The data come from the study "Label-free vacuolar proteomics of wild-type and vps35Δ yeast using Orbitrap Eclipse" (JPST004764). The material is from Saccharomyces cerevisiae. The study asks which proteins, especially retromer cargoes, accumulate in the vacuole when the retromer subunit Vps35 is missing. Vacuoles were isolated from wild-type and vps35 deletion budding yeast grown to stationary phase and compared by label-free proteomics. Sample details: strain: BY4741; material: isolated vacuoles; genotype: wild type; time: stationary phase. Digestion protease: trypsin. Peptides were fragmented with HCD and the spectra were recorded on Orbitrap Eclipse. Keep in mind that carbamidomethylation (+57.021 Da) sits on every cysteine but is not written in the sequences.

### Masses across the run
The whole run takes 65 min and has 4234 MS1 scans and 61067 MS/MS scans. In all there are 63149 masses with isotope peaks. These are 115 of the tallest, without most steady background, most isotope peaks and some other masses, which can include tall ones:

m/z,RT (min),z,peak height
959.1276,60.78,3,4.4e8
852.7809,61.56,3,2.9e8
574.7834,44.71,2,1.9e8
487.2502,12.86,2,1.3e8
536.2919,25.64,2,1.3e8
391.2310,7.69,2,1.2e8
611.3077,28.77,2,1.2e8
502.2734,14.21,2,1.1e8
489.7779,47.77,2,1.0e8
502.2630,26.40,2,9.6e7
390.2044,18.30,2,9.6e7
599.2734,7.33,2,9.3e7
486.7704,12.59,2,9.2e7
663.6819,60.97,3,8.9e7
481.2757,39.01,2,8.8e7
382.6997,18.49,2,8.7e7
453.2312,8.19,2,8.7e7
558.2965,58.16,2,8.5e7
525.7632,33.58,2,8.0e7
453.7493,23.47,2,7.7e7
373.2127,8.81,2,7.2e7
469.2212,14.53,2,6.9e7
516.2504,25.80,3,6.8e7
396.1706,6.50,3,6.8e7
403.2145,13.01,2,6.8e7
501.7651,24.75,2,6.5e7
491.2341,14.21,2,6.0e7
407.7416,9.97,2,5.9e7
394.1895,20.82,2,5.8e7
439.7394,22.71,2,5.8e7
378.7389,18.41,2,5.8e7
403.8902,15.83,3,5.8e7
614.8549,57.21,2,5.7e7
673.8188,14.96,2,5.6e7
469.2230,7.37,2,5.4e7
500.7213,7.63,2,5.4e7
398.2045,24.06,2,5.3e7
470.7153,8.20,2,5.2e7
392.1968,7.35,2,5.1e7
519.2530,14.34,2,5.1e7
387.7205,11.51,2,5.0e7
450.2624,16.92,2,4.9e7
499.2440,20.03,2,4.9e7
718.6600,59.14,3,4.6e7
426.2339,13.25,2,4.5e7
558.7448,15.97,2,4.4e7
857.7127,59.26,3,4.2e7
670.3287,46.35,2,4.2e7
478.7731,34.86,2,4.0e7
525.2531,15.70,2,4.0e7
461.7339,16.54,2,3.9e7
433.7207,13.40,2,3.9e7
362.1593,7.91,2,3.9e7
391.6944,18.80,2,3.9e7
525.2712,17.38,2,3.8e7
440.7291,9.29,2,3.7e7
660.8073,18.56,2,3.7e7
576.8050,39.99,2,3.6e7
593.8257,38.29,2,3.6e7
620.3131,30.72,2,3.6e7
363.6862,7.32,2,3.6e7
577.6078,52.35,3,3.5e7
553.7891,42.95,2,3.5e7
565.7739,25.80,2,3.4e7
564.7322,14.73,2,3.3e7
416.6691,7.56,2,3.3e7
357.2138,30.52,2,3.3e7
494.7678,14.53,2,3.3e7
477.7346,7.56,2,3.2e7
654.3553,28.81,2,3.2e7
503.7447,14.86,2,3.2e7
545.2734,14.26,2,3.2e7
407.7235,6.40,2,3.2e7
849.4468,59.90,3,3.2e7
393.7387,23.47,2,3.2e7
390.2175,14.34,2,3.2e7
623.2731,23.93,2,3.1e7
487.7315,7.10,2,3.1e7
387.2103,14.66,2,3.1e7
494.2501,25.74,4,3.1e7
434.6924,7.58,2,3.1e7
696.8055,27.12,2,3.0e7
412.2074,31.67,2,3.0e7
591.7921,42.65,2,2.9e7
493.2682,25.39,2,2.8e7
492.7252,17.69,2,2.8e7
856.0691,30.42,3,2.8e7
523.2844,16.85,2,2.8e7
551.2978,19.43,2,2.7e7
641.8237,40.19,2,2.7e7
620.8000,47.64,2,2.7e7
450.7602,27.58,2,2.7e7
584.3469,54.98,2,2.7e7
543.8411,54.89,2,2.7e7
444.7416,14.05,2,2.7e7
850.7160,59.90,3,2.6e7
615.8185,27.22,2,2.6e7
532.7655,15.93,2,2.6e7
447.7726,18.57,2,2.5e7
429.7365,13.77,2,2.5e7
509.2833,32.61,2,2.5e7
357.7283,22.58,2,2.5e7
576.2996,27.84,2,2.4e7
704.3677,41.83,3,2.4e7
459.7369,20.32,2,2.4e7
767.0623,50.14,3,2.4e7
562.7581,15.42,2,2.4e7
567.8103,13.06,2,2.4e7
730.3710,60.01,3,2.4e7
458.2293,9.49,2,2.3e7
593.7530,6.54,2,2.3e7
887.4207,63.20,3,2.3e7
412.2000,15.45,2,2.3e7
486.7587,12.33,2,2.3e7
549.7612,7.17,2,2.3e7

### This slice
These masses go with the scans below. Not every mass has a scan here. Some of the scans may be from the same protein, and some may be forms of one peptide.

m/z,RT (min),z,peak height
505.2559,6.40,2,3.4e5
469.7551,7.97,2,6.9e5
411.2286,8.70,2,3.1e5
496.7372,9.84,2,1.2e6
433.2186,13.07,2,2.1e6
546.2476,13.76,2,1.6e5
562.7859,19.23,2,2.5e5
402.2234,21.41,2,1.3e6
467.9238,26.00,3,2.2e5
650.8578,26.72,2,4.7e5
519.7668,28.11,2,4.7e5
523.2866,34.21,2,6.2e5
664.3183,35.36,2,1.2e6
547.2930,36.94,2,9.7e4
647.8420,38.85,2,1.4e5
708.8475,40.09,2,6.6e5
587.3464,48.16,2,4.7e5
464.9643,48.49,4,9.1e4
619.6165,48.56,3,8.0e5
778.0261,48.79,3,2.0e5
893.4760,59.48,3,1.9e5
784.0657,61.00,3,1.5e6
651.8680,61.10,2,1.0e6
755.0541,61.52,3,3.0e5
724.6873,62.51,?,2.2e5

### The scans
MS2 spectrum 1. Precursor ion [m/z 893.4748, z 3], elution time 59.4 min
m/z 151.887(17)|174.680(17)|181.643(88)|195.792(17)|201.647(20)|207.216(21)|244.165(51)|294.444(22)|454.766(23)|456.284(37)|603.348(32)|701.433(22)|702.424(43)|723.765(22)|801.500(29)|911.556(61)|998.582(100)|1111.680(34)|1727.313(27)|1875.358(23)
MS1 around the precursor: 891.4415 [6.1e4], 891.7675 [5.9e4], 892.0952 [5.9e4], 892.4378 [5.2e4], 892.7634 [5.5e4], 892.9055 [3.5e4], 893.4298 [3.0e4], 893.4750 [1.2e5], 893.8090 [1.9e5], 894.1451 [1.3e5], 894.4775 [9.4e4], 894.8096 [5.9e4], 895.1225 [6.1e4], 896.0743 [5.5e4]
Likeliest peptide: M[+15.9949]KTLIVVDM[+15.9949]QNDFISPLGSLTVPK [fairly confident]
Protein: Nicotinamidase (PNC1, P53184)
Fragment ions:
m/z 151.887(17) = none|174.680(17) = none|181.643(88) = none|195.792(17) = none|201.647(20) = none|207.216(21) = none|244.165(51) = y2|294.444(22) = none|454.766(23) = none|456.284(37) = y9 2+|603.348(32) = b5|701.433(22) = y7|702.424(43) = b6|723.765(22) = none|801.500(29) = b7|911.556(61) = y9|998.582(100) = y10|1111.680(34) = y11|1727.313(27) = none|1875.358(23) = none

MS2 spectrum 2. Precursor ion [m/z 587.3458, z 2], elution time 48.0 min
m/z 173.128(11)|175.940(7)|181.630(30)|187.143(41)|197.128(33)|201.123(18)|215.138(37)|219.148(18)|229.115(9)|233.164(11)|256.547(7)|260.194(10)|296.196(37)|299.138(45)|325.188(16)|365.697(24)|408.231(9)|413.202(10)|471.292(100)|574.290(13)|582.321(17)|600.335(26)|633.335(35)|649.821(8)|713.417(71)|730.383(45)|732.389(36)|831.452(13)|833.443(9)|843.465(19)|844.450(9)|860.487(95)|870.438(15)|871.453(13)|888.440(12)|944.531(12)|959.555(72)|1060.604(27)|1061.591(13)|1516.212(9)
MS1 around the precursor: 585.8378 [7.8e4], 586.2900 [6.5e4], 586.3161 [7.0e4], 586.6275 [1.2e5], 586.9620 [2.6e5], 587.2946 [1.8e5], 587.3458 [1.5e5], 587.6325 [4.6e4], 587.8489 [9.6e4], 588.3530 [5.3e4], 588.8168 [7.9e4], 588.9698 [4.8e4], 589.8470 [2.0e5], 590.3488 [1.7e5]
Likeliest peptide: ITVFLEPNLK [confident]
Protein: Endosomal/vacuolar adapter protein YPT35 (YPT35, P38815)
Fragment ions:
m/z 173.128(11) = TV-CO internal|175.940(7) = none|181.630(30) = none|187.143(41) = a2|197.128(33) = b2-H2O|201.123(18) = TV internal|215.138(37) = b2|219.148(18) = none|229.115(9) = none|233.164(11) = none|256.547(7) = none|260.194(10) = y2|296.196(37) = b3-H2O|299.138(45) = none|325.188(16) = PNL internal|365.697(24) = none|408.231(9) = none|413.202(10) = none|471.292(100) = y4|574.290(13) = none|582.321(17) = y5-H2O|600.335(26) = y5|633.335(35) = none|649.821(8) = none|713.417(71) = y6|730.383(45) = none|732.389(36) = none|831.452(13) = none|833.443(9) = none|843.465(19) = y7-NH3|844.450(9) = none|860.487(95) = y7|870.438(15) = none|871.453(13) = none|888.440(12) = none|944.531(12) = none|959.555(72) = y8|1060.604(27) = y9|1061.591(13) = none|1516.212(9) = none

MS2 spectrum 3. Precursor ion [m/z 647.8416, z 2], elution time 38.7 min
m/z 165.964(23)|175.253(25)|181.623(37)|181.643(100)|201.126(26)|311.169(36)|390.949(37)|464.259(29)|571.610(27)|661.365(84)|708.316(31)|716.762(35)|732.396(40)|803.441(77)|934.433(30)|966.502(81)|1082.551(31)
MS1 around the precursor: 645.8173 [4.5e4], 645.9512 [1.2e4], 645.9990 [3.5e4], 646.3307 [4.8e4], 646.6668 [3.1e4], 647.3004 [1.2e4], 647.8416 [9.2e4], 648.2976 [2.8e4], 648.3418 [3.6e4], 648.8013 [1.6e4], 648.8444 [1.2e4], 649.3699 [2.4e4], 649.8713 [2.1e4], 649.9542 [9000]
Likeliest peptide: VTQYAAPLFER [confident]
Protein: Fatty acid elongase 2 (ELO2, P25358)
Fragment ions:
m/z 165.964(23) = none|175.253(25) = none|181.623(37) = none|181.643(100) = none|201.126(26) = b2|311.169(36) = b3-H2O|390.949(37) = none|464.259(29) = none|571.610(27) = none|661.365(84) = y5|708.316(31) = none|716.762(35) = none|732.396(40) = y6|803.441(77) = y7|934.433(30) = none|966.502(81) = y8|1082.551(31) = none

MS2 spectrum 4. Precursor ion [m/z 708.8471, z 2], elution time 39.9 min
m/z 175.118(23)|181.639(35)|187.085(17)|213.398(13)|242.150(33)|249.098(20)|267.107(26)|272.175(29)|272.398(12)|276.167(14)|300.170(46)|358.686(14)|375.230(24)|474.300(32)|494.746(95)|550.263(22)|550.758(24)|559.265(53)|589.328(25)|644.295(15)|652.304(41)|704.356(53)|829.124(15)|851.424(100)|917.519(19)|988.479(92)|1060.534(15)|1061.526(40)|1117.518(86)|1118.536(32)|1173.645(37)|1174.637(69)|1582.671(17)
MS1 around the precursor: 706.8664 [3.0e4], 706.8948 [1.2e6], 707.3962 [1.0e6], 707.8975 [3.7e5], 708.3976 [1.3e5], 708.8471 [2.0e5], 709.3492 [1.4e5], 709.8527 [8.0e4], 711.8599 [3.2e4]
Likeliest peptide: LWEHFDDVVTR [confident]
Protein: Fatty acid elongase 2 (ELO2, P25358)
Fragment ions:
m/z 175.118(23) = y1|181.639(35) = none|187.085(17) = none|213.398(13) = none|242.150(33) = none|249.098(20) = EH-H2O internal|267.107(26) = EH internal|272.175(29) = a2|272.398(12) = none|276.167(14) = y2|300.170(46) = b2|358.686(14) = none|375.230(24) = y3|474.300(32) = y4|494.746(95) = y8 2+|550.263(22) = y9-H2O 2+|550.758(24) = y9-NH3 2+|559.265(53) = y9 2+|589.328(25) = y5|644.295(15) = none|652.304(41) = y10 2+|704.356(53) = y6|829.124(15) = none|851.424(100) = y7|917.519(19) = none|988.479(92) = y8|1060.534(15) = none|1061.526(40) = none|1117.518(86) = y9|1118.536(32) = none|1173.645(37) = none|1174.637(69) = none|1582.671(17) = none

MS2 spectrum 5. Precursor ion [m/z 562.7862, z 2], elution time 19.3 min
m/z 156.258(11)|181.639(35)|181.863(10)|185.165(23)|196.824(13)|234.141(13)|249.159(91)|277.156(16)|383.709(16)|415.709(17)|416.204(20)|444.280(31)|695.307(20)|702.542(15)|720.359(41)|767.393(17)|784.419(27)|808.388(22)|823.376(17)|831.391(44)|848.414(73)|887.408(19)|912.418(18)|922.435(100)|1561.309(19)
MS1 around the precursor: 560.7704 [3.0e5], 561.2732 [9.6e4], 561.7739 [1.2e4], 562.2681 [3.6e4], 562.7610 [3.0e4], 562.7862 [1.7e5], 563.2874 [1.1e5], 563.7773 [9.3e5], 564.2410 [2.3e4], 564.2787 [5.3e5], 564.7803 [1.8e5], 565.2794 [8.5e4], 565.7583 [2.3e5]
Likeliest peptide: YLQEM[+15.9949]PLSK [fairly confident]
Protein: Calnexin homolog (CNE1, P27825)
Fragment ions:
m/z 156.258(11) = none|181.639(35) = none|181.863(10) = none|185.165(23) = none|196.824(13) = none|234.141(13) = y2|249.159(91) = a2|277.156(16) = b2|383.709(16) = none|415.709(17) = y7-H2O 2+|416.204(20) = y7-NH3 2+|444.280(31) = y4|695.307(20) = none|702.542(15) = none|720.359(41) = y6|767.393(17) = none|784.419(27) = y7-CH4SO|808.388(22) = none|823.376(17) = none|831.391(44) = y7-NH3|848.414(73) = y7|887.408(19) = none|912.418(18) = none|922.435(100) = none|1561.309(19) = none

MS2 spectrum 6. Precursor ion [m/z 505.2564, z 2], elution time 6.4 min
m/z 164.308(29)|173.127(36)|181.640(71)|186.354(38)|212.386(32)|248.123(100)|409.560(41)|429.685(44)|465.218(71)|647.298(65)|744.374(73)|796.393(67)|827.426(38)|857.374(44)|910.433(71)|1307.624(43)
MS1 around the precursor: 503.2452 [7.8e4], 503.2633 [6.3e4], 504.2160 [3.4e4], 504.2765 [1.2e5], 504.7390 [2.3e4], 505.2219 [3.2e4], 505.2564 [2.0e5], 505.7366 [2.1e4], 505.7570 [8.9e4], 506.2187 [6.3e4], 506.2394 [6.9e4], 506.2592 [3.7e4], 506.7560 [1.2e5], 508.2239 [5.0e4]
Likeliest peptide: VNGGHPVTTQ [fairly confident]
Protein: Coupling of ubiquitin conjugation to ER degradation protein 1 (CUE1, P38428)
Fragment ions:
m/z 164.308(29) = none|173.127(36) = none|181.640(71) = none|186.354(38) = none|212.386(32) = none|248.123(100) = y2|409.560(41) = none|429.685(44) = none|465.218(71) = b5|647.298(65) = none|744.374(73) = b8-H2O|796.393(67) = y8|827.426(38) = none|857.374(44) = none|910.433(71) = y9|1307.624(43) = none

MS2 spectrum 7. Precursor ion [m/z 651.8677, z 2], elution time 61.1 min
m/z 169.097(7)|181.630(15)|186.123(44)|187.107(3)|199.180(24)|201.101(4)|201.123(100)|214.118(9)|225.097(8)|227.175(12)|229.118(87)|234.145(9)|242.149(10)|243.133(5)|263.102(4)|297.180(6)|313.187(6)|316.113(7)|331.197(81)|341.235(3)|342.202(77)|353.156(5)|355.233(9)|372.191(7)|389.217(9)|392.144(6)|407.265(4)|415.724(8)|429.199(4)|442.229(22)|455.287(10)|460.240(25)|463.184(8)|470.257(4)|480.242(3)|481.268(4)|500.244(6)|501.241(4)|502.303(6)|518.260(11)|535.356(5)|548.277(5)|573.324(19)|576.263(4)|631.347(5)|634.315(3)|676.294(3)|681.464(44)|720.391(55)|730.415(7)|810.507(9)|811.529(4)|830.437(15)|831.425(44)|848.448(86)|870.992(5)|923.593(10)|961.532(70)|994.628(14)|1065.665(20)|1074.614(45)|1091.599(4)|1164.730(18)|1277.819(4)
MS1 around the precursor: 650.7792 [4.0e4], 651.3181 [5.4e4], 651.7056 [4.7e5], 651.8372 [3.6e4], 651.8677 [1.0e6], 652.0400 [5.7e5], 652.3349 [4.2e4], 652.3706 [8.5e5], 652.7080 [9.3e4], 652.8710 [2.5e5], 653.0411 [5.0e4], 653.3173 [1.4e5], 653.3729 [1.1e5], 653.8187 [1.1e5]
Likeliest peptide: DILIQFLEPSK [confident]
Protein: Endosomal/vacuolar adapter protein YPT35 (YPT35, P38815)
Fragment ions:
m/z 169.097(7) = none|181.630(15) = none|186.123(44) = none|187.107(3) = none|199.180(24) = IL-CO internal|201.101(4) = none|201.123(100) = a2|214.118(9) = none|225.097(8) = none|227.175(12) = IL internal|229.118(87) = b2|234.145(9) = y2|242.149(10) = IQ internal|243.133(5) = LE internal|263.102(4) = none|297.180(6) = none|313.187(6) = y3-H2O|316.113(7) = none|331.197(81) = y3|341.235(3) = none|342.202(77) = b3|353.156(5) = none|355.233(9) = LIQ internal|372.191(7) = none|389.217(9) = IQF internal|392.144(6) = none|407.265(4) = none|415.724(8) = y7-H2O 2+|429.199(4) = none|442.229(22) = y4-H2O|455.287(10) = b4|460.240(25) = y4|463.184(8) = none|470.257(4) = none|480.242(3) = none|481.268(4) = y8 2+|500.244(6) = none|501.241(4) = none|502.303(6) = LIQF internal|518.260(11) = QFLE internal|535.356(5) = none|548.277(5) = none|573.324(19) = y5|576.263(4) = none|631.347(5) = none|634.315(3) = none|676.294(3) = none|681.464(44) = none|720.391(55) = y6|730.415(7) = b6|810.507(9) = none|811.529(4) = none|830.437(15) = y7-H2O|831.425(44) = y7-NH3|848.448(86) = y7|870.992(5) = none|923.593(10) = none|961.532(70) = y8|994.628(14) = none|1065.665(20) = none|1074.614(45) = y9|1091.599(4) = none|1164.730(18) = none|1277.819(4) = none

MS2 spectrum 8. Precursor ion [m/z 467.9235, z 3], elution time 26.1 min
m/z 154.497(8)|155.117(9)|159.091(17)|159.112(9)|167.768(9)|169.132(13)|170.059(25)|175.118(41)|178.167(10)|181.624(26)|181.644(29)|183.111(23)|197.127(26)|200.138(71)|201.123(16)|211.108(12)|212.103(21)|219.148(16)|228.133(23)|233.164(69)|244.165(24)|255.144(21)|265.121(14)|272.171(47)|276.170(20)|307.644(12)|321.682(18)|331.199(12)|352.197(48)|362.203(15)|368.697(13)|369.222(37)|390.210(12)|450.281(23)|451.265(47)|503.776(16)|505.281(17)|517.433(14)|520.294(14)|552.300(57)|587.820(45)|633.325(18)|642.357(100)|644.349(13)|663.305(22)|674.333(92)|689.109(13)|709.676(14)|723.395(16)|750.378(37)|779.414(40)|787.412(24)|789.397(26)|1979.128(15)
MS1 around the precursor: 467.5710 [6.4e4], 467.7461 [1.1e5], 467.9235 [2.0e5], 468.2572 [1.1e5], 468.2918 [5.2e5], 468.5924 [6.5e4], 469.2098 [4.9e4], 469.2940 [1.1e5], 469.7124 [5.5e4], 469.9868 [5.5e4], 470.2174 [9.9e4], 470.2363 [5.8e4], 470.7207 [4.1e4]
Likeliest peptide: NLAPNLHPEQIR [confident]
Protein: Coupling of ubiquitin conjugation to ER degradation protein 1 (CUE1, P38428)
Fragment ions:
m/z 154.497(8) = none|155.117(9) = none|159.091(17) = none|159.112(9) = none|167.768(9) = none|169.132(13) = none|170.059(25) = none|175.118(41) = y1|178.167(10) = none|181.624(26) = none|181.644(29) = none|183.111(23) = none|197.127(26) = none|200.138(71) = a2|201.123(16) = none|211.108(12) = b2-NH3|212.103(21) = none|219.148(16) = none|228.133(23) = b2|233.164(69) = none|244.165(24) = none|255.144(21) = none|265.121(14) = none|272.171(47) = none|276.170(20) = none|307.644(12) = none|321.682(18) = y5 2+|331.199(12) = none|352.197(48) = none|362.203(15) = none|368.697(13) = none|369.222(37) = none|390.210(12) = y6 2+|450.281(23) = none|451.265(47) = none|503.776(16) = y8 2+|505.281(17) = none|517.433(14) = none|520.294(14) = none|552.300(57) = y9 2+|587.820(45) = y10 2+|633.325(18) = none|642.357(100) = y5|644.349(13) = none|663.305(22) = none|674.333(92) = none|689.109(13) = none|709.676(14) = none|723.395(16) = none|750.378(37) = none|779.414(40) = y6|787.412(24) = none|789.397(26) = none|1979.128(15) = none

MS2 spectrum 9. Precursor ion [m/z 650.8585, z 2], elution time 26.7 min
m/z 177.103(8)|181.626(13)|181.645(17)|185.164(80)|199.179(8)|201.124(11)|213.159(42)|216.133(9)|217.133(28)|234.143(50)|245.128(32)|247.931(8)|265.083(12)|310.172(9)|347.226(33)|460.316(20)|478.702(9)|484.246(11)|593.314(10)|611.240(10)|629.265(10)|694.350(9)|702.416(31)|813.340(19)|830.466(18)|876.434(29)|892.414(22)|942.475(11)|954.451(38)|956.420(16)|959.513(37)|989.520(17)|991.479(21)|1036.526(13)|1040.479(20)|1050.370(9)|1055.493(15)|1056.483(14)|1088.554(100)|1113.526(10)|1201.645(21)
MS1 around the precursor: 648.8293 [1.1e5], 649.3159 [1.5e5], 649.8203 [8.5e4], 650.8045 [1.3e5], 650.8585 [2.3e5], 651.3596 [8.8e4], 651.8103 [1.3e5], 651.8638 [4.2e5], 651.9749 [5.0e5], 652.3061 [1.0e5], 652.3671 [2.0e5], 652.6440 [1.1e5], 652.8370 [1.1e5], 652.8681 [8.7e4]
Likeliest peptide: VLEEQNQLLSK [confident]
Protein: Nitrogen permease regulator 2 (NPR2, P39923)
Fragment ions:
m/z 177.103(8) = none|181.626(13) = none|181.645(17) = none|185.164(80) = a2|199.179(8) = none|201.124(11) = LS internal|213.159(42) = b2|216.133(9) = y2-H2O|217.133(28) = none|234.143(50) = y2|245.128(32) = none|247.931(8) = none|265.083(12) = none|310.172(9) = none|347.226(33) = y3|460.316(20) = y4|478.702(9) = none|484.246(11) = QNQL internal|593.314(10) = none|611.240(10) = none|629.265(10) = none|694.350(9) = none|702.416(31) = y6|813.340(19) = none|830.466(18) = y7|876.434(29) = none|892.414(22) = none|942.475(11) = y8-NH3|954.451(38) = none|956.420(16) = none|959.513(37) = y8|989.520(17) = none|991.479(21) = none|1036.526(13) = none|1040.479(20) = none|1050.370(9) = none|1055.493(15) = none|1056.483(14) = none|1088.554(100) = y9|1113.526(10) = none|1201.645(21) = y10

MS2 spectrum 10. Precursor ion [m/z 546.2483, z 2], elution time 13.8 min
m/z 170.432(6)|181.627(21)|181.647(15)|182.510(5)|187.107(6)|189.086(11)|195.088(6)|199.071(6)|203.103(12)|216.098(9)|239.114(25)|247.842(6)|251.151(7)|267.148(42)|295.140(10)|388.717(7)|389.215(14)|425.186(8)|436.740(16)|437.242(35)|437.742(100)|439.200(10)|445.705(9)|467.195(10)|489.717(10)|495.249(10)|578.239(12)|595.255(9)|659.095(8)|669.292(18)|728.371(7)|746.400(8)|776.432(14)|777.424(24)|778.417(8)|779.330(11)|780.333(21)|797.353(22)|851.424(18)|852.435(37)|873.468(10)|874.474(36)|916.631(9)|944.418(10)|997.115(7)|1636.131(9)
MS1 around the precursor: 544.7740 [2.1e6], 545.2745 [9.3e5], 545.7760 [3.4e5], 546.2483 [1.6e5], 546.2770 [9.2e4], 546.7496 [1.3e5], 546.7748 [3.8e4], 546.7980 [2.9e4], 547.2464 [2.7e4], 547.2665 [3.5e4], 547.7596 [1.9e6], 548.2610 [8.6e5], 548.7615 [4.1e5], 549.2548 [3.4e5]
Likeliest peptide: FFQSNQHPS [confident]
Protein: Coupling of ubiquitin conjugation to ER degradation protein 1 (CUE1, P38428)
Fragment ions:
m/z 170.432(6) = none|181.627(21) = none|181.647(15) = none|182.510(5) = none|187.107(6) = none|189.086(11) = none|195.088(6) = none|199.071(6) = none|203.103(12) = y2|216.098(9) = none|239.114(25) = none|247.842(6) = none|251.151(7) = none|267.148(42) = a2|295.140(10) = b2|388.717(7) = none|389.215(14) = none|425.186(8) = none|436.740(16) = none|437.242(35) = none|437.742(100) = none|439.200(10) = none|445.705(9) = none|467.195(10) = SNQH internal|489.717(10) = none|495.249(10) = none|578.239(12) = none|595.255(9) = none|659.095(8) = none|669.292(18) = y6|728.371(7) = none|746.400(8) = none|776.432(14) = none|777.424(24) = none|778.417(8) = none|779.330(11) = y7-H2O|780.333(21) = y7-NH3|797.353(22) = y7|851.424(18) = none|852.435(37) = none|873.468(10) = none|874.474(36) = none|916.631(9) = none|944.418(10) = y8|997.115(7) = none|1636.131(9) = none

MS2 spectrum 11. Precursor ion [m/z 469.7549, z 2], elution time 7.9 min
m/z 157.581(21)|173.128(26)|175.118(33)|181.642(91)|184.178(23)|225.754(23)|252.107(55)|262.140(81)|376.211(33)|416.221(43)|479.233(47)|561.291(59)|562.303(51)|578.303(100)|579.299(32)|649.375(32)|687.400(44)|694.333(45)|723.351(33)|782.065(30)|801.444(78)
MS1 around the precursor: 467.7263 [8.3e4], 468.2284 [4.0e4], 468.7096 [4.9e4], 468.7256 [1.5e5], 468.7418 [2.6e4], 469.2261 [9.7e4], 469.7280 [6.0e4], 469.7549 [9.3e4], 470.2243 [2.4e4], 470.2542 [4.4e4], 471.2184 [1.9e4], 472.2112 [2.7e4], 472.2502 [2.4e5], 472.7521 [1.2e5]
Likeliest peptide: HNINVVDK [confident]
Protein: Nicotinamidase (PNC1, P53184)
Fragment ions:
m/z 157.581(21) = none|173.128(26) = none|175.118(33) = none|181.642(91) = none|184.178(23) = none|225.754(23) = none|252.107(55) = b2|262.140(81) = y2|376.211(33) = none|416.221(43) = none|479.233(47) = b4|561.291(59) = none|562.303(51) = none|578.303(100) = b5|579.299(32) = none|649.375(32) = none|687.400(44) = y6|694.333(45) = none|723.351(33) = none|782.065(30) = none|801.444(78) = y7

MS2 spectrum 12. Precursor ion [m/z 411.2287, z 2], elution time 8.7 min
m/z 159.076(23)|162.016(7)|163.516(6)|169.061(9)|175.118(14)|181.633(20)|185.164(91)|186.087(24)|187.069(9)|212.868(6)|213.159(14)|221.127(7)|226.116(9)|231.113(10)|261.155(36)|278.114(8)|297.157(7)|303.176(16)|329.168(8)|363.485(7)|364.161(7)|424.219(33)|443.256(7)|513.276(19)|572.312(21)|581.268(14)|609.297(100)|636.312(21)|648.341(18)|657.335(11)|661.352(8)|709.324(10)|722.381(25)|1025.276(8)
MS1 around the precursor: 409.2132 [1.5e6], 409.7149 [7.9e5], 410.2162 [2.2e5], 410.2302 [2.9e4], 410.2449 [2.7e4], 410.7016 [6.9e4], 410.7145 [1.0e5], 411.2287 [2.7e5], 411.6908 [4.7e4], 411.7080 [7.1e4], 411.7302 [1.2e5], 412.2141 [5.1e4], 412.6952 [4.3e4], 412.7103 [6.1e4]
Likeliest peptide: VIGQYNK [fairly confident]
Protein: ER export of PMA1 protein 1 (EXP1, Q07541)
Fragment ions:
m/z 159.076(23) = none|162.016(7) = none|163.516(6) = none|169.061(9) = none|175.118(14) = none|181.633(20) = none|185.164(91) = a2|186.087(24) = GQ internal|187.069(9) = none|212.868(6) = none|213.159(14) = b2|221.127(7) = none|226.116(9) = none|231.113(10) = none|261.155(36) = y2|278.114(8) = YN internal|297.157(7) = none|303.176(16) = none|329.168(8) = none|363.485(7) = none|364.161(7) = none|424.219(33) = y3|443.256(7) = none|513.276(19) = none|572.312(21) = none|581.268(14) = none|609.297(100) = y5|636.312(21) = none|648.341(18) = none|657.335(11) = b6-H2O|661.352(8) = none|709.324(10) = none|722.381(25) = y6|1025.276(8) = none

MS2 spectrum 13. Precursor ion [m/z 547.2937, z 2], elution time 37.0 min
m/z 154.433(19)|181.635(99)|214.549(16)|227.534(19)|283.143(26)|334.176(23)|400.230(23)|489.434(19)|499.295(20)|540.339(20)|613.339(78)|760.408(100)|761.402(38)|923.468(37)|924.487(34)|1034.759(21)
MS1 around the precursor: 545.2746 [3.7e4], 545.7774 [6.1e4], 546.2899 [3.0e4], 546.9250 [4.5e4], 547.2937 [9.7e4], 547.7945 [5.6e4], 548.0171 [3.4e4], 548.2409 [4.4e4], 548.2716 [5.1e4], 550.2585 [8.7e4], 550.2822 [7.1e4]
Likeliest peptide: GLYFNVRPQ [confident]
Protein: Palmitoyltransferase PFA3 (PFA3, P42836)
Fragment ions:
m/z 154.433(19) = none|181.635(99) = none|214.549(16) = none|227.534(19) = none|283.143(26) = none|334.176(23) = b3|400.230(23) = y3|489.434(19) = none|499.295(20) = y4|540.339(20) = none|613.339(78) = y5|760.408(100) = y6|761.402(38) = none|923.468(37) = y7|924.487(34) = none|1034.759(21) = none

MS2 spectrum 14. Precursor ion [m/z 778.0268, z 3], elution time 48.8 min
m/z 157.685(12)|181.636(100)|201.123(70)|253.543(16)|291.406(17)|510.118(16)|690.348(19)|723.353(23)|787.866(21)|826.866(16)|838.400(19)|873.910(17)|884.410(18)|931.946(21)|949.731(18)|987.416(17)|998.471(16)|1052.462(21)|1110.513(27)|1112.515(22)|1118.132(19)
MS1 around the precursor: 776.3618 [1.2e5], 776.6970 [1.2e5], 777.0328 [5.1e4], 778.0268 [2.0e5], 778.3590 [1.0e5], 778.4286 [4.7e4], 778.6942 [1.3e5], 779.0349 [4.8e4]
Likeliest peptide: DLGGQDATESFVDIGHSDEALR [fairly confident]
Protein: Cytochrome b5 (CYB5, P40312)
Fragment ions:
m/z 157.685(12) = none|181.636(100) = none|201.123(70) = a2|253.543(16) = none|291.406(17) = none|510.118(16) = none|690.348(19) = y6|723.353(23) = y13 2+|787.866(21) = y14 2+|826.866(16) = none|838.400(19) = y15 2+|873.910(17) = y16 2+|884.410(18) = y8|931.946(21) = none|949.731(18) = none|987.416(17) = b19 2+|998.471(16) = none|1052.462(21) = y20 2+|1110.513(27) = none|1112.515(22) = y10|1118.132(19) = none

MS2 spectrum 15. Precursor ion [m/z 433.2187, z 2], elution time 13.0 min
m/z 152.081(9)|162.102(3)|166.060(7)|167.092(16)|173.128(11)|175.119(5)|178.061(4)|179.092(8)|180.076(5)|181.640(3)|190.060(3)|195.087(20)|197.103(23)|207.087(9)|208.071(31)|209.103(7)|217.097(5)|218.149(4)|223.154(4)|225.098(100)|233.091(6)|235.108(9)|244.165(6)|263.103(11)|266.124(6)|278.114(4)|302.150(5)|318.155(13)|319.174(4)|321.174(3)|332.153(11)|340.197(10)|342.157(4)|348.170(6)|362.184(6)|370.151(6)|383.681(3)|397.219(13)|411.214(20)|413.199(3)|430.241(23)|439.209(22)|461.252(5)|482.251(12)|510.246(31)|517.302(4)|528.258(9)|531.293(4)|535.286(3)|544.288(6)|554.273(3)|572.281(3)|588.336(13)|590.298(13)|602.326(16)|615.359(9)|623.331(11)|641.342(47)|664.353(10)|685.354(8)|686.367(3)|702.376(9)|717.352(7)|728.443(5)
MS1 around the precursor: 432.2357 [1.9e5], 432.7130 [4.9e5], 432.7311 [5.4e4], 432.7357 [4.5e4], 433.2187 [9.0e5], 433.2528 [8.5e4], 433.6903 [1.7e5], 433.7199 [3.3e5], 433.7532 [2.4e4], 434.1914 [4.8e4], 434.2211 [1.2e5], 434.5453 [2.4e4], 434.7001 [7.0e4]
Likeliest peptide: SHPFGHAL [confident]
Protein: Large ribosomal subunit protein eL27A (RPL27A, P0C2H6) (or a close relative)
Fragment ions:
m/z 152.081(9) = none|162.102(3) = none|166.060(7) = none|167.092(16) = none|173.128(11) = none|175.119(5) = none|178.061(4) = none|179.092(8) = none|180.076(5) = none|181.640(3) = none|190.060(3) = none|195.087(20) = none|197.103(23) = a2|207.087(9) = b2-H2O|208.071(31) = none|209.103(7) = none|217.097(5) = none|218.149(4) = none|223.154(4) = none|225.098(100) = b2|233.091(6) = none|235.108(9) = none|244.165(6) = none|263.103(11) = none|266.124(6) = GHA internal|278.114(4) = none|302.150(5) = PFG internal|318.155(13) = none|319.174(4) = none|321.174(3) = y6 2+|332.153(11) = b6 2+|340.197(10) = y3|342.157(4) = FGH internal|348.170(6) = none|362.184(6) = none|370.151(6) = none|383.681(3) = none|397.219(13) = y4|411.214(20) = none|413.199(3) = none|430.241(23) = none|439.209(22) = HPFG internal|461.252(5) = none|482.251(12) = none|510.246(31) = PFGHA internal|517.302(4) = none|528.258(9) = none|531.293(4) = none|535.286(3) = none|544.288(6) = y5|554.273(3) = none|572.281(3) = none|588.336(13) = none|590.298(13) = none|602.326(16) = none|615.359(9) = none|623.331(11) = none|641.342(47) = y6|664.353(10) = none|685.354(8) = none|686.367(3) = none|702.376(9) = none|717.352(7) = none|728.443(5) = none

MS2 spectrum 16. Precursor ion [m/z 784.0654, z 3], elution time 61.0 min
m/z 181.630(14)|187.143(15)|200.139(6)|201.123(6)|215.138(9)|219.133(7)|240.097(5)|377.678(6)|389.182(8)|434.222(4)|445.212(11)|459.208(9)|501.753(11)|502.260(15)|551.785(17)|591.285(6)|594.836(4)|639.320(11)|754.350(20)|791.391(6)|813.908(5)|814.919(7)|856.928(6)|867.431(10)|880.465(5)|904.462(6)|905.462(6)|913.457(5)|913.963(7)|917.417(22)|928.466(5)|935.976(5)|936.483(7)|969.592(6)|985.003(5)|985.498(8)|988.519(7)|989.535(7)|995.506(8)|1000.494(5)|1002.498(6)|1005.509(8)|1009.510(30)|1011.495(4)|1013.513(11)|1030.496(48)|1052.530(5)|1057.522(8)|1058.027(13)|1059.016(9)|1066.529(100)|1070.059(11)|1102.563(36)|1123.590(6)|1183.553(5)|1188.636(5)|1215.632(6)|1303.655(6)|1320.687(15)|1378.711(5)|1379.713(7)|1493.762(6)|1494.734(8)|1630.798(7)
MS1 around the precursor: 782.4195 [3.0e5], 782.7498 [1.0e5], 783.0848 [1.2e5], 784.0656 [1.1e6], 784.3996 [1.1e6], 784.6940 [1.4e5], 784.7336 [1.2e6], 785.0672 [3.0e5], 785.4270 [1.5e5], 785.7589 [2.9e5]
Likeliest peptide: YPQLHDYLPTLERPFFNIS [confident]
Protein: Fatty acid elongase 2 (ELO2, P25358)
Fragment ions:
m/z 181.630(14) = none|187.143(15) = TL-CO internal|200.139(6) = none|201.123(6) = y2-H2O|215.138(9) = TL internal|219.133(7) = y2|240.097(5) = none|377.678(6) = b6 2+|389.182(8) = b3|434.222(4) = none|445.212(11) = none|459.208(9) = b7 2+|501.753(11) = none|502.260(15) = b4|551.785(17) = none|591.285(6) = PQLHD internal|594.836(4) = none|639.320(11) = b5|754.350(20) = b6|791.391(6) = none|813.908(5) = b13 2+|814.919(7) = none|856.928(6) = none|867.431(10) = none|880.465(5) = y7|904.462(6) = none|905.462(6) = none|913.457(5) = none|913.963(7) = none|917.417(22) = b7|928.466(5) = none|935.976(5) = b15 2+|936.483(7) = b15 2+ M+1|969.592(6) = none|985.003(5) = none|985.498(8) = none|988.519(7) = none|989.535(7) = none|995.506(8) = none|1000.494(5) = b16-H2O 2+|1002.498(6) = a8|1005.509(8) = none|1009.510(30) = y8|1011.495(4) = none|1013.513(11) = none|1030.496(48) = b8|1052.530(5) = none|1057.522(8) = b17-H2O 2+|1058.027(13) = b17-NH3 2+|1059.016(9) = none|1066.529(100) = b17 2+|1070.059(11) = none|1102.563(36) = none|1123.590(6) = none|1183.553(5) = none|1188.636(5) = none|1215.632(6) = none|1303.655(6) = y11-NH3|1320.687(15) = y11|1378.711(5) = none|1379.713(7) = none|1493.762(6) = none|1494.734(8) = none|1630.798(7) = none

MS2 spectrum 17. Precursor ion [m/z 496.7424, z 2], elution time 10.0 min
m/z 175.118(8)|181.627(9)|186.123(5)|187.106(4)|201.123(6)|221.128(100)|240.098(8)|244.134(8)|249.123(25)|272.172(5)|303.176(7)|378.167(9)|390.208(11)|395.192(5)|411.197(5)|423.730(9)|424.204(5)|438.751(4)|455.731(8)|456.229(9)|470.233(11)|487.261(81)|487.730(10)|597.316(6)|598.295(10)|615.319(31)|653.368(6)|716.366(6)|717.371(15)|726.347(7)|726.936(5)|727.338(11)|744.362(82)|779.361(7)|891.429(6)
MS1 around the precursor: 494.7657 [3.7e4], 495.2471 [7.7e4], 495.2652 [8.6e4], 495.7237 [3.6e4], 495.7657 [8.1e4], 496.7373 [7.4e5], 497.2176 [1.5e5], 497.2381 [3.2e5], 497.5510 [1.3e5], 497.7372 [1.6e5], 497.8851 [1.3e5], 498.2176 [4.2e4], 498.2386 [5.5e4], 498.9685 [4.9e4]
Likeliest peptide: TFEQPSQR [confident]
Protein: Large ribosomal subunit protein eL27A (RPL27A, P0C2H6) (or a close relative)
Fragment ions:
m/z 175.118(8) = y1|181.627(9) = none|186.123(5) = none|187.106(4) = none|201.123(6) = none|221.128(100) = a2|240.098(8) = none|244.134(8) = y4 2+|249.123(25) = b2|272.172(5) = none|303.176(7) = y2|378.167(9) = b3|390.208(11) = y3|395.192(5) = none|411.197(5) = none|423.730(9) = none|424.204(5) = none|438.751(4) = none|455.731(8) = none|456.229(9) = none|470.233(11) = y4-NH3|487.261(81) = y4|487.730(10) = none|597.316(6) = none|598.295(10) = y5-NH3|615.319(31) = y5|653.368(6) = none|716.366(6) = none|717.371(15) = none|726.347(7) = y6-H2O|726.936(5) = none|727.338(11) = y6-NH3|744.362(82) = y6|779.361(7) = none|891.429(6) = y7

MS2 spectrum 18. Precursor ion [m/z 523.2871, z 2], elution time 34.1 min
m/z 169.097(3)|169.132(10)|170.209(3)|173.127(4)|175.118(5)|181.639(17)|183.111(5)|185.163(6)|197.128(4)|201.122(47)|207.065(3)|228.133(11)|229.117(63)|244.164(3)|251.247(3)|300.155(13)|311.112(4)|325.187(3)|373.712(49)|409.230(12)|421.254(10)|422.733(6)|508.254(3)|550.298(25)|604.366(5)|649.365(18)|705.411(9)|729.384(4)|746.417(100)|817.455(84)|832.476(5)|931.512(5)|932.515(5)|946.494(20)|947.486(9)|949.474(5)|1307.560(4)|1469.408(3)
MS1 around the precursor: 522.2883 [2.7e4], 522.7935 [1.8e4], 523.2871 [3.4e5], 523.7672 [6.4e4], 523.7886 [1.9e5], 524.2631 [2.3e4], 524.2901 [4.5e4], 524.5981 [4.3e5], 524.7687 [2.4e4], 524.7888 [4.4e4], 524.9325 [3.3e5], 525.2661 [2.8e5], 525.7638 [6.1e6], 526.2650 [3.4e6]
Likeliest peptide: VEAPVEFVR [confident]
Protein: Protein transport protein SSS1 (SSS1, P35179)
Fragment ions:
m/z 169.097(3) = AP internal|169.132(10) = PV-CO internal|170.209(3) = none|173.127(4) = none|175.118(5) = y1|181.639(17) = none|183.111(5) = none|185.163(6) = none|197.128(4) = PV internal|201.122(47) = a2|207.065(3) = none|228.133(11) = none|229.117(63) = b2|244.164(3) = none|251.247(3) = none|300.155(13) = b3|311.112(4) = none|325.187(3) = y5 2+|373.712(49) = y6 2+|409.230(12) = y7 2+|421.254(10) = y3|422.733(6) = none|508.254(3) = none|550.298(25) = y4|604.366(5) = none|649.365(18) = y5|705.411(9) = none|729.384(4) = y6-NH3|746.417(100) = y6|817.455(84) = y7|832.476(5) = none|931.512(5) = none|932.515(5) = none|946.494(20) = y8|947.486(9) = none|949.474(5) = none|1307.560(4) = none|1469.408(3) = none

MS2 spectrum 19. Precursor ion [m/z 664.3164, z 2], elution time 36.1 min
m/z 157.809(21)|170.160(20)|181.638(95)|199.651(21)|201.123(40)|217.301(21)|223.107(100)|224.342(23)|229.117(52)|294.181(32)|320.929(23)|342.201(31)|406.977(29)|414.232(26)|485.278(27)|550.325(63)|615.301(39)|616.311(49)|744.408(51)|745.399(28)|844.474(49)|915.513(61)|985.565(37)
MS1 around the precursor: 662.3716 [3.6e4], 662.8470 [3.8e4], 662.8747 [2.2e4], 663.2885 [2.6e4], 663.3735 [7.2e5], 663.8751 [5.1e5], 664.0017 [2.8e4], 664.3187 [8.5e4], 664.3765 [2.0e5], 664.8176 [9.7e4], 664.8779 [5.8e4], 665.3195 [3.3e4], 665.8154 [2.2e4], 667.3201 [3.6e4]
Likeliest peptide: not identified

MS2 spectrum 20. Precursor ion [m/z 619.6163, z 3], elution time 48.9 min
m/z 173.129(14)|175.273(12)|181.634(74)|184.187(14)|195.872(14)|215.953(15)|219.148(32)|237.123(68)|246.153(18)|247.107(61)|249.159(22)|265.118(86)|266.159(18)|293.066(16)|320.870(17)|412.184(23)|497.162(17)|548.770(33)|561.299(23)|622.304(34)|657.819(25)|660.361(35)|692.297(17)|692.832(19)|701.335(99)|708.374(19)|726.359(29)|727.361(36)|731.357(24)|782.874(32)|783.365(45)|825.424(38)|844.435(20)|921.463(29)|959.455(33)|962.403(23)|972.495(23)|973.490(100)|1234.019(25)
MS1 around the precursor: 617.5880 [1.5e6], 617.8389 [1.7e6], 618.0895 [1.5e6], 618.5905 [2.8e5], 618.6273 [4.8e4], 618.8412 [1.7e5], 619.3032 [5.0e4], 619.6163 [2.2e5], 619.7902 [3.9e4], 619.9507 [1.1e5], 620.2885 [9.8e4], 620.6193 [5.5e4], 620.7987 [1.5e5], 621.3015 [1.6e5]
Likeliest peptide: EYYSAFHDIWNFHK [confident]
Protein: Nicotinamidase (PNC1, P53184)
Fragment ions:
m/z 173.129(14) = none|175.273(12) = none|181.634(74) = none|184.187(14) = none|195.872(14) = none|215.953(15) = none|219.148(32) = none|237.123(68) = none|246.153(18) = none|247.107(61) = none|249.159(22) = none|265.118(86) = a2|266.159(18) = y2-H2O|293.066(16) = none|320.870(17) = none|412.184(23) = none|497.162(17) = none|548.770(33) = y8 2+|561.299(23) = none|622.304(34) = y9 2+|657.819(25) = y10 2+|660.361(35) = none|692.297(17) = none|692.832(19) = y11-NH3 2+|701.335(99) = y11 2+|708.374(19) = none|726.359(29) = none|727.361(36) = none|731.357(24) = y5|782.874(32) = y12 2+|783.365(45) = none|825.424(38) = none|844.435(20) = y6|921.463(29) = none|959.455(33) = y7|962.403(23) = none|972.495(23) = none|973.490(100) = none|1234.019(25) = none

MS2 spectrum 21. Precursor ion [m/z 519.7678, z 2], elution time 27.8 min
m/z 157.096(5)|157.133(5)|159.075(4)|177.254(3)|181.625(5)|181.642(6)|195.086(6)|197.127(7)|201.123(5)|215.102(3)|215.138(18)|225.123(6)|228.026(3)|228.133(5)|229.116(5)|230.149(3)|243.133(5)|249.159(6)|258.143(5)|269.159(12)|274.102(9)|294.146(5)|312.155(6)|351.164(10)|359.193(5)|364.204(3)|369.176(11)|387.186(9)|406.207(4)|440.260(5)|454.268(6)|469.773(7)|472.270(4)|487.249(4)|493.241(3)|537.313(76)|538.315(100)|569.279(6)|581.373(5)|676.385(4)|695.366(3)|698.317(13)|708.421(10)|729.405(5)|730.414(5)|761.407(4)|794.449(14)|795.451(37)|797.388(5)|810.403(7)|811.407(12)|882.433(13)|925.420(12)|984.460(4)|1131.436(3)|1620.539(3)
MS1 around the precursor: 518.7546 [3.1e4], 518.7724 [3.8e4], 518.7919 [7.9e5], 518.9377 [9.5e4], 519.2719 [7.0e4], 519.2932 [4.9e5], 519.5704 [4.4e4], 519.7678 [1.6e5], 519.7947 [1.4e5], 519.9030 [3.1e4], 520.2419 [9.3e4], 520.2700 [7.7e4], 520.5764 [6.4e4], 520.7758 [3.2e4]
Likeliest peptide: GVALEYCVK [fairly confident]
Protein: Nicotinamidase (PNC1, P53184)
Fragment ions:
m/z 157.096(5) = b2|157.133(5) = none|159.075(4) = none|177.254(3) = none|181.625(5) = none|181.642(6) = none|195.086(6) = none|197.127(7) = none|201.123(5) = none|215.102(3) = none|215.138(18) = none|225.123(6) = none|228.026(3) = none|228.133(5) = b3|229.116(5) = none|230.149(3) = none|243.133(5) = none|249.159(6) = none|258.143(5) = none|269.159(12) = none|274.102(9) = none|294.146(5) = none|312.155(6) = none|351.164(10) = none|359.193(5) = none|364.204(3) = none|369.176(11) = none|387.186(9) = none|406.207(4) = y3|440.260(5) = none|454.268(6) = none|469.773(7) = none|472.270(4) = none|487.249(4) = none|493.241(3) = none|537.313(76) = none|538.315(100) = none|569.279(6) = y4|581.373(5) = none|676.385(4) = none|695.366(3) = none|698.317(13) = y5|708.421(10) = none|729.405(5) = none|730.414(5) = none|761.407(4) = none|794.449(14) = none|795.451(37) = none|797.388(5) = none|810.403(7) = none|811.407(12) = y6|882.433(13) = y7|925.420(12) = none|984.460(4) = none|1131.436(3) = none|1620.539(3) = none

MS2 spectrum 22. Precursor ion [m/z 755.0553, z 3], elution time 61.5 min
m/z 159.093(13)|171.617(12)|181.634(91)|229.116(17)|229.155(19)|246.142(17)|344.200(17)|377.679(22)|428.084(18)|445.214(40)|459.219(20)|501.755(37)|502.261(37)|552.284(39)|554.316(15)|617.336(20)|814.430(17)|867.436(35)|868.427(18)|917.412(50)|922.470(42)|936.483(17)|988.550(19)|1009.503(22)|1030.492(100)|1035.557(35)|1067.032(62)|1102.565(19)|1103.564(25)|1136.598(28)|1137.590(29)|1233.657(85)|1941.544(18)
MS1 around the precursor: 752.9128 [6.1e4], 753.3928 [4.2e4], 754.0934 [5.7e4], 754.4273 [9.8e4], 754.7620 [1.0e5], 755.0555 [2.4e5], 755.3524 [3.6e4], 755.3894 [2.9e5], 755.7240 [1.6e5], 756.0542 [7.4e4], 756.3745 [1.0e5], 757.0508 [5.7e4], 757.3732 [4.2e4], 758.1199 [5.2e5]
Compared with scan 16, this peptide measures about 87.03 Da lighter. Recurring here: that scan's b4, b6 2+, b7, b7 2+ and b8. Shifted by that mass: that scan's y8 to 922.470 (y7 here), y11 to 1233.657 (y10 here).
Likeliest peptide: YPQLHDYLPTLERPFFNI [fairly confident]
Protein: Fatty acid elongase 2 (ELO2, P25358)
Fragment ions:
m/z 159.093(13) = none|171.617(12) = none|181.634(91) = none|229.116(17) = y2-NH3|229.155(19) = none|246.142(17) = y2|344.200(17) = none|377.679(22) = b6 2+|428.084(18) = none|445.214(40) = none|459.219(20) = b7 2+|501.755(37) = none|502.261(37) = b4|552.284(39) = none|554.316(15) = none|617.336(20) = y10 2+|814.430(17) = none|867.436(35) = none|868.427(18) = none|917.412(50) = b7|922.470(42) = y7|936.483(17) = none|988.550(19) = none|1009.503(22) = b16 2+|1030.492(100) = b8|1035.557(35) = y8|1067.032(62) = none|1102.565(19) = none|1103.564(25) = none|1136.598(28) = y9|1137.590(29) = none|1233.657(85) = y10|1941.544(18) = none

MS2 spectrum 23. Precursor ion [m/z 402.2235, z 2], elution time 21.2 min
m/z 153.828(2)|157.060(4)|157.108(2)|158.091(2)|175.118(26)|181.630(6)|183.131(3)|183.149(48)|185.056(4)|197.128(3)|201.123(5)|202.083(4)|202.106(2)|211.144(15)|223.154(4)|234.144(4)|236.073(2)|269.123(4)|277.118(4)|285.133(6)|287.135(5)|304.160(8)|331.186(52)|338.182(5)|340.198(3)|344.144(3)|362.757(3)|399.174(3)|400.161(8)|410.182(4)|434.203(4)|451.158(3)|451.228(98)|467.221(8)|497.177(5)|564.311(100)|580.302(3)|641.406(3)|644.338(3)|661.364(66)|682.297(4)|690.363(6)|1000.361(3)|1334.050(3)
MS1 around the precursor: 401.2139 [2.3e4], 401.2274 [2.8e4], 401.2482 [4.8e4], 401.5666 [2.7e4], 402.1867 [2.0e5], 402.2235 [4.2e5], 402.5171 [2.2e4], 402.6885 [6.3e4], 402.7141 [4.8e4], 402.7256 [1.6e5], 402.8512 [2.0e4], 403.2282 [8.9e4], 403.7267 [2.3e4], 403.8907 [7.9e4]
Likeliest peptide: AAPLFER [confident]
Protein: Fatty acid elongase 2 (ELO2, P25358)
Fragment ions:
m/z 153.828(2) = none|157.060(4) = none|157.108(2) = y1-H2O|158.091(2) = y1-NH3|175.118(26) = y1|181.630(6) = none|183.131(3) = none|183.149(48) = PL-CO internal|185.056(4) = none|197.128(3) = none|201.123(5) = none|202.083(4) = none|202.106(2) = none|211.144(15) = PL internal|223.154(4) = none|234.144(4) = none|236.073(2) = none|269.123(4) = none|277.118(4) = FE internal|285.133(6) = none|287.135(5) = y2-NH3|304.160(8) = y2|331.186(52) = y5 2+|338.182(5) = none|340.198(3) = none|344.144(3) = none|362.757(3) = none|399.174(3) = none|400.161(8) = none|410.182(4) = none|434.203(4) = y3-NH3|451.158(3) = none|451.228(98) = y3|467.221(8) = none|497.177(5) = none|564.311(100) = y4|580.302(3) = none|641.406(3) = none|644.338(3) = y5-NH3|661.364(66) = y5|682.297(4) = none|690.363(6) = none|1000.361(3) = none|1334.050(3) = none

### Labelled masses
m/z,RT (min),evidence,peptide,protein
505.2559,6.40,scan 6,VNGGHPVTTQ,CUE1
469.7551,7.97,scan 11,HNINVVDK,PNC1
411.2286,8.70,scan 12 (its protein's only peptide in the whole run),VIGQYNK,EXP1 (rests on one peptide)
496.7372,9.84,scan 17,TFEQPSQR,RPL27A (or a close relative)
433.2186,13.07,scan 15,SHPFGHAL,RPL27A (or a close relative)
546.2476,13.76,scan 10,FFQSNQHPS,CUE1
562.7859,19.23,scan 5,YLQEM[+15.9949]PLSK,CNE1
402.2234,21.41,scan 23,AAPLFER,ELO2
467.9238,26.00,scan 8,NLAPNLHPEQIR,CUE1
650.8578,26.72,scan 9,VLEEQNQLLSK,NPR2
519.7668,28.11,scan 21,GVALEYCVK,PNC1
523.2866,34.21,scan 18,VEAPVEFVR,SSS1
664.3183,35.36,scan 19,unknown,-
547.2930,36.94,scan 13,GLYFNVRPQ,PFA3
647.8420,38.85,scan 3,VTQYAAPLFER,ELO2
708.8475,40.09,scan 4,LWEHFDDVVTR,ELO2
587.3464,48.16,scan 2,ITVFLEPNLK,YPT35
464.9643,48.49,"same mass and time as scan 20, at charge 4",EYYSAFHDIWNFHK,PNC1
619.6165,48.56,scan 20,EYYSAFHDIWNFHK,PNC1
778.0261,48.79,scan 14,DLGGQDATESFVDIGHSDEALR,CYB5
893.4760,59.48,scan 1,M[+15.9949]KTLIVVDM[+15.9949]QNDFISPLGSLTVPK,PNC1
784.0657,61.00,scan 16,YPQLHDYLPTLERPFFNIS,ELO2
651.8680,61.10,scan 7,DILIQFLEPSK,YPT35
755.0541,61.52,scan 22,YPQLHDYLPTLERPFFNI,ELO2
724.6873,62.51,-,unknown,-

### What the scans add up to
- Scans 1, 11, 20 and 21: 4 peptides of Nicotinamidase (PNC1, P53184). These scans cover residues 1-24, 129-142, 161-169 and 209-216 of its 216 residues.
- Scans 2 and 7: 2 peptides of Endosomal/vacuolar adapter protein YPT35 (YPT35, P38815). These scans cover residues 97-106 and 201-211 of its 214 residues.
- Scans 3, 4, 16, 22 and 23: 5 peptides of Fatty acid elongase 2 (ELO2, P25358). These scans cover residues 5-45 of its 347 residues.
- Scans 6, 8 and 10: 3 peptides of Coupling of ubiquitin conjugation to ER degradation protein 1 (CUE1, P38428). These scans cover residues 22-30, 59-68 and 75-86 of its 203 residues.
- Scans 15 and 17: 2 peptides of Large ribosomal subunit protein eL27A (RPL27A, P0C2H6). These scans cover residues 35-42 and 100-107 of its 136 residues. Each could also come from a close relative.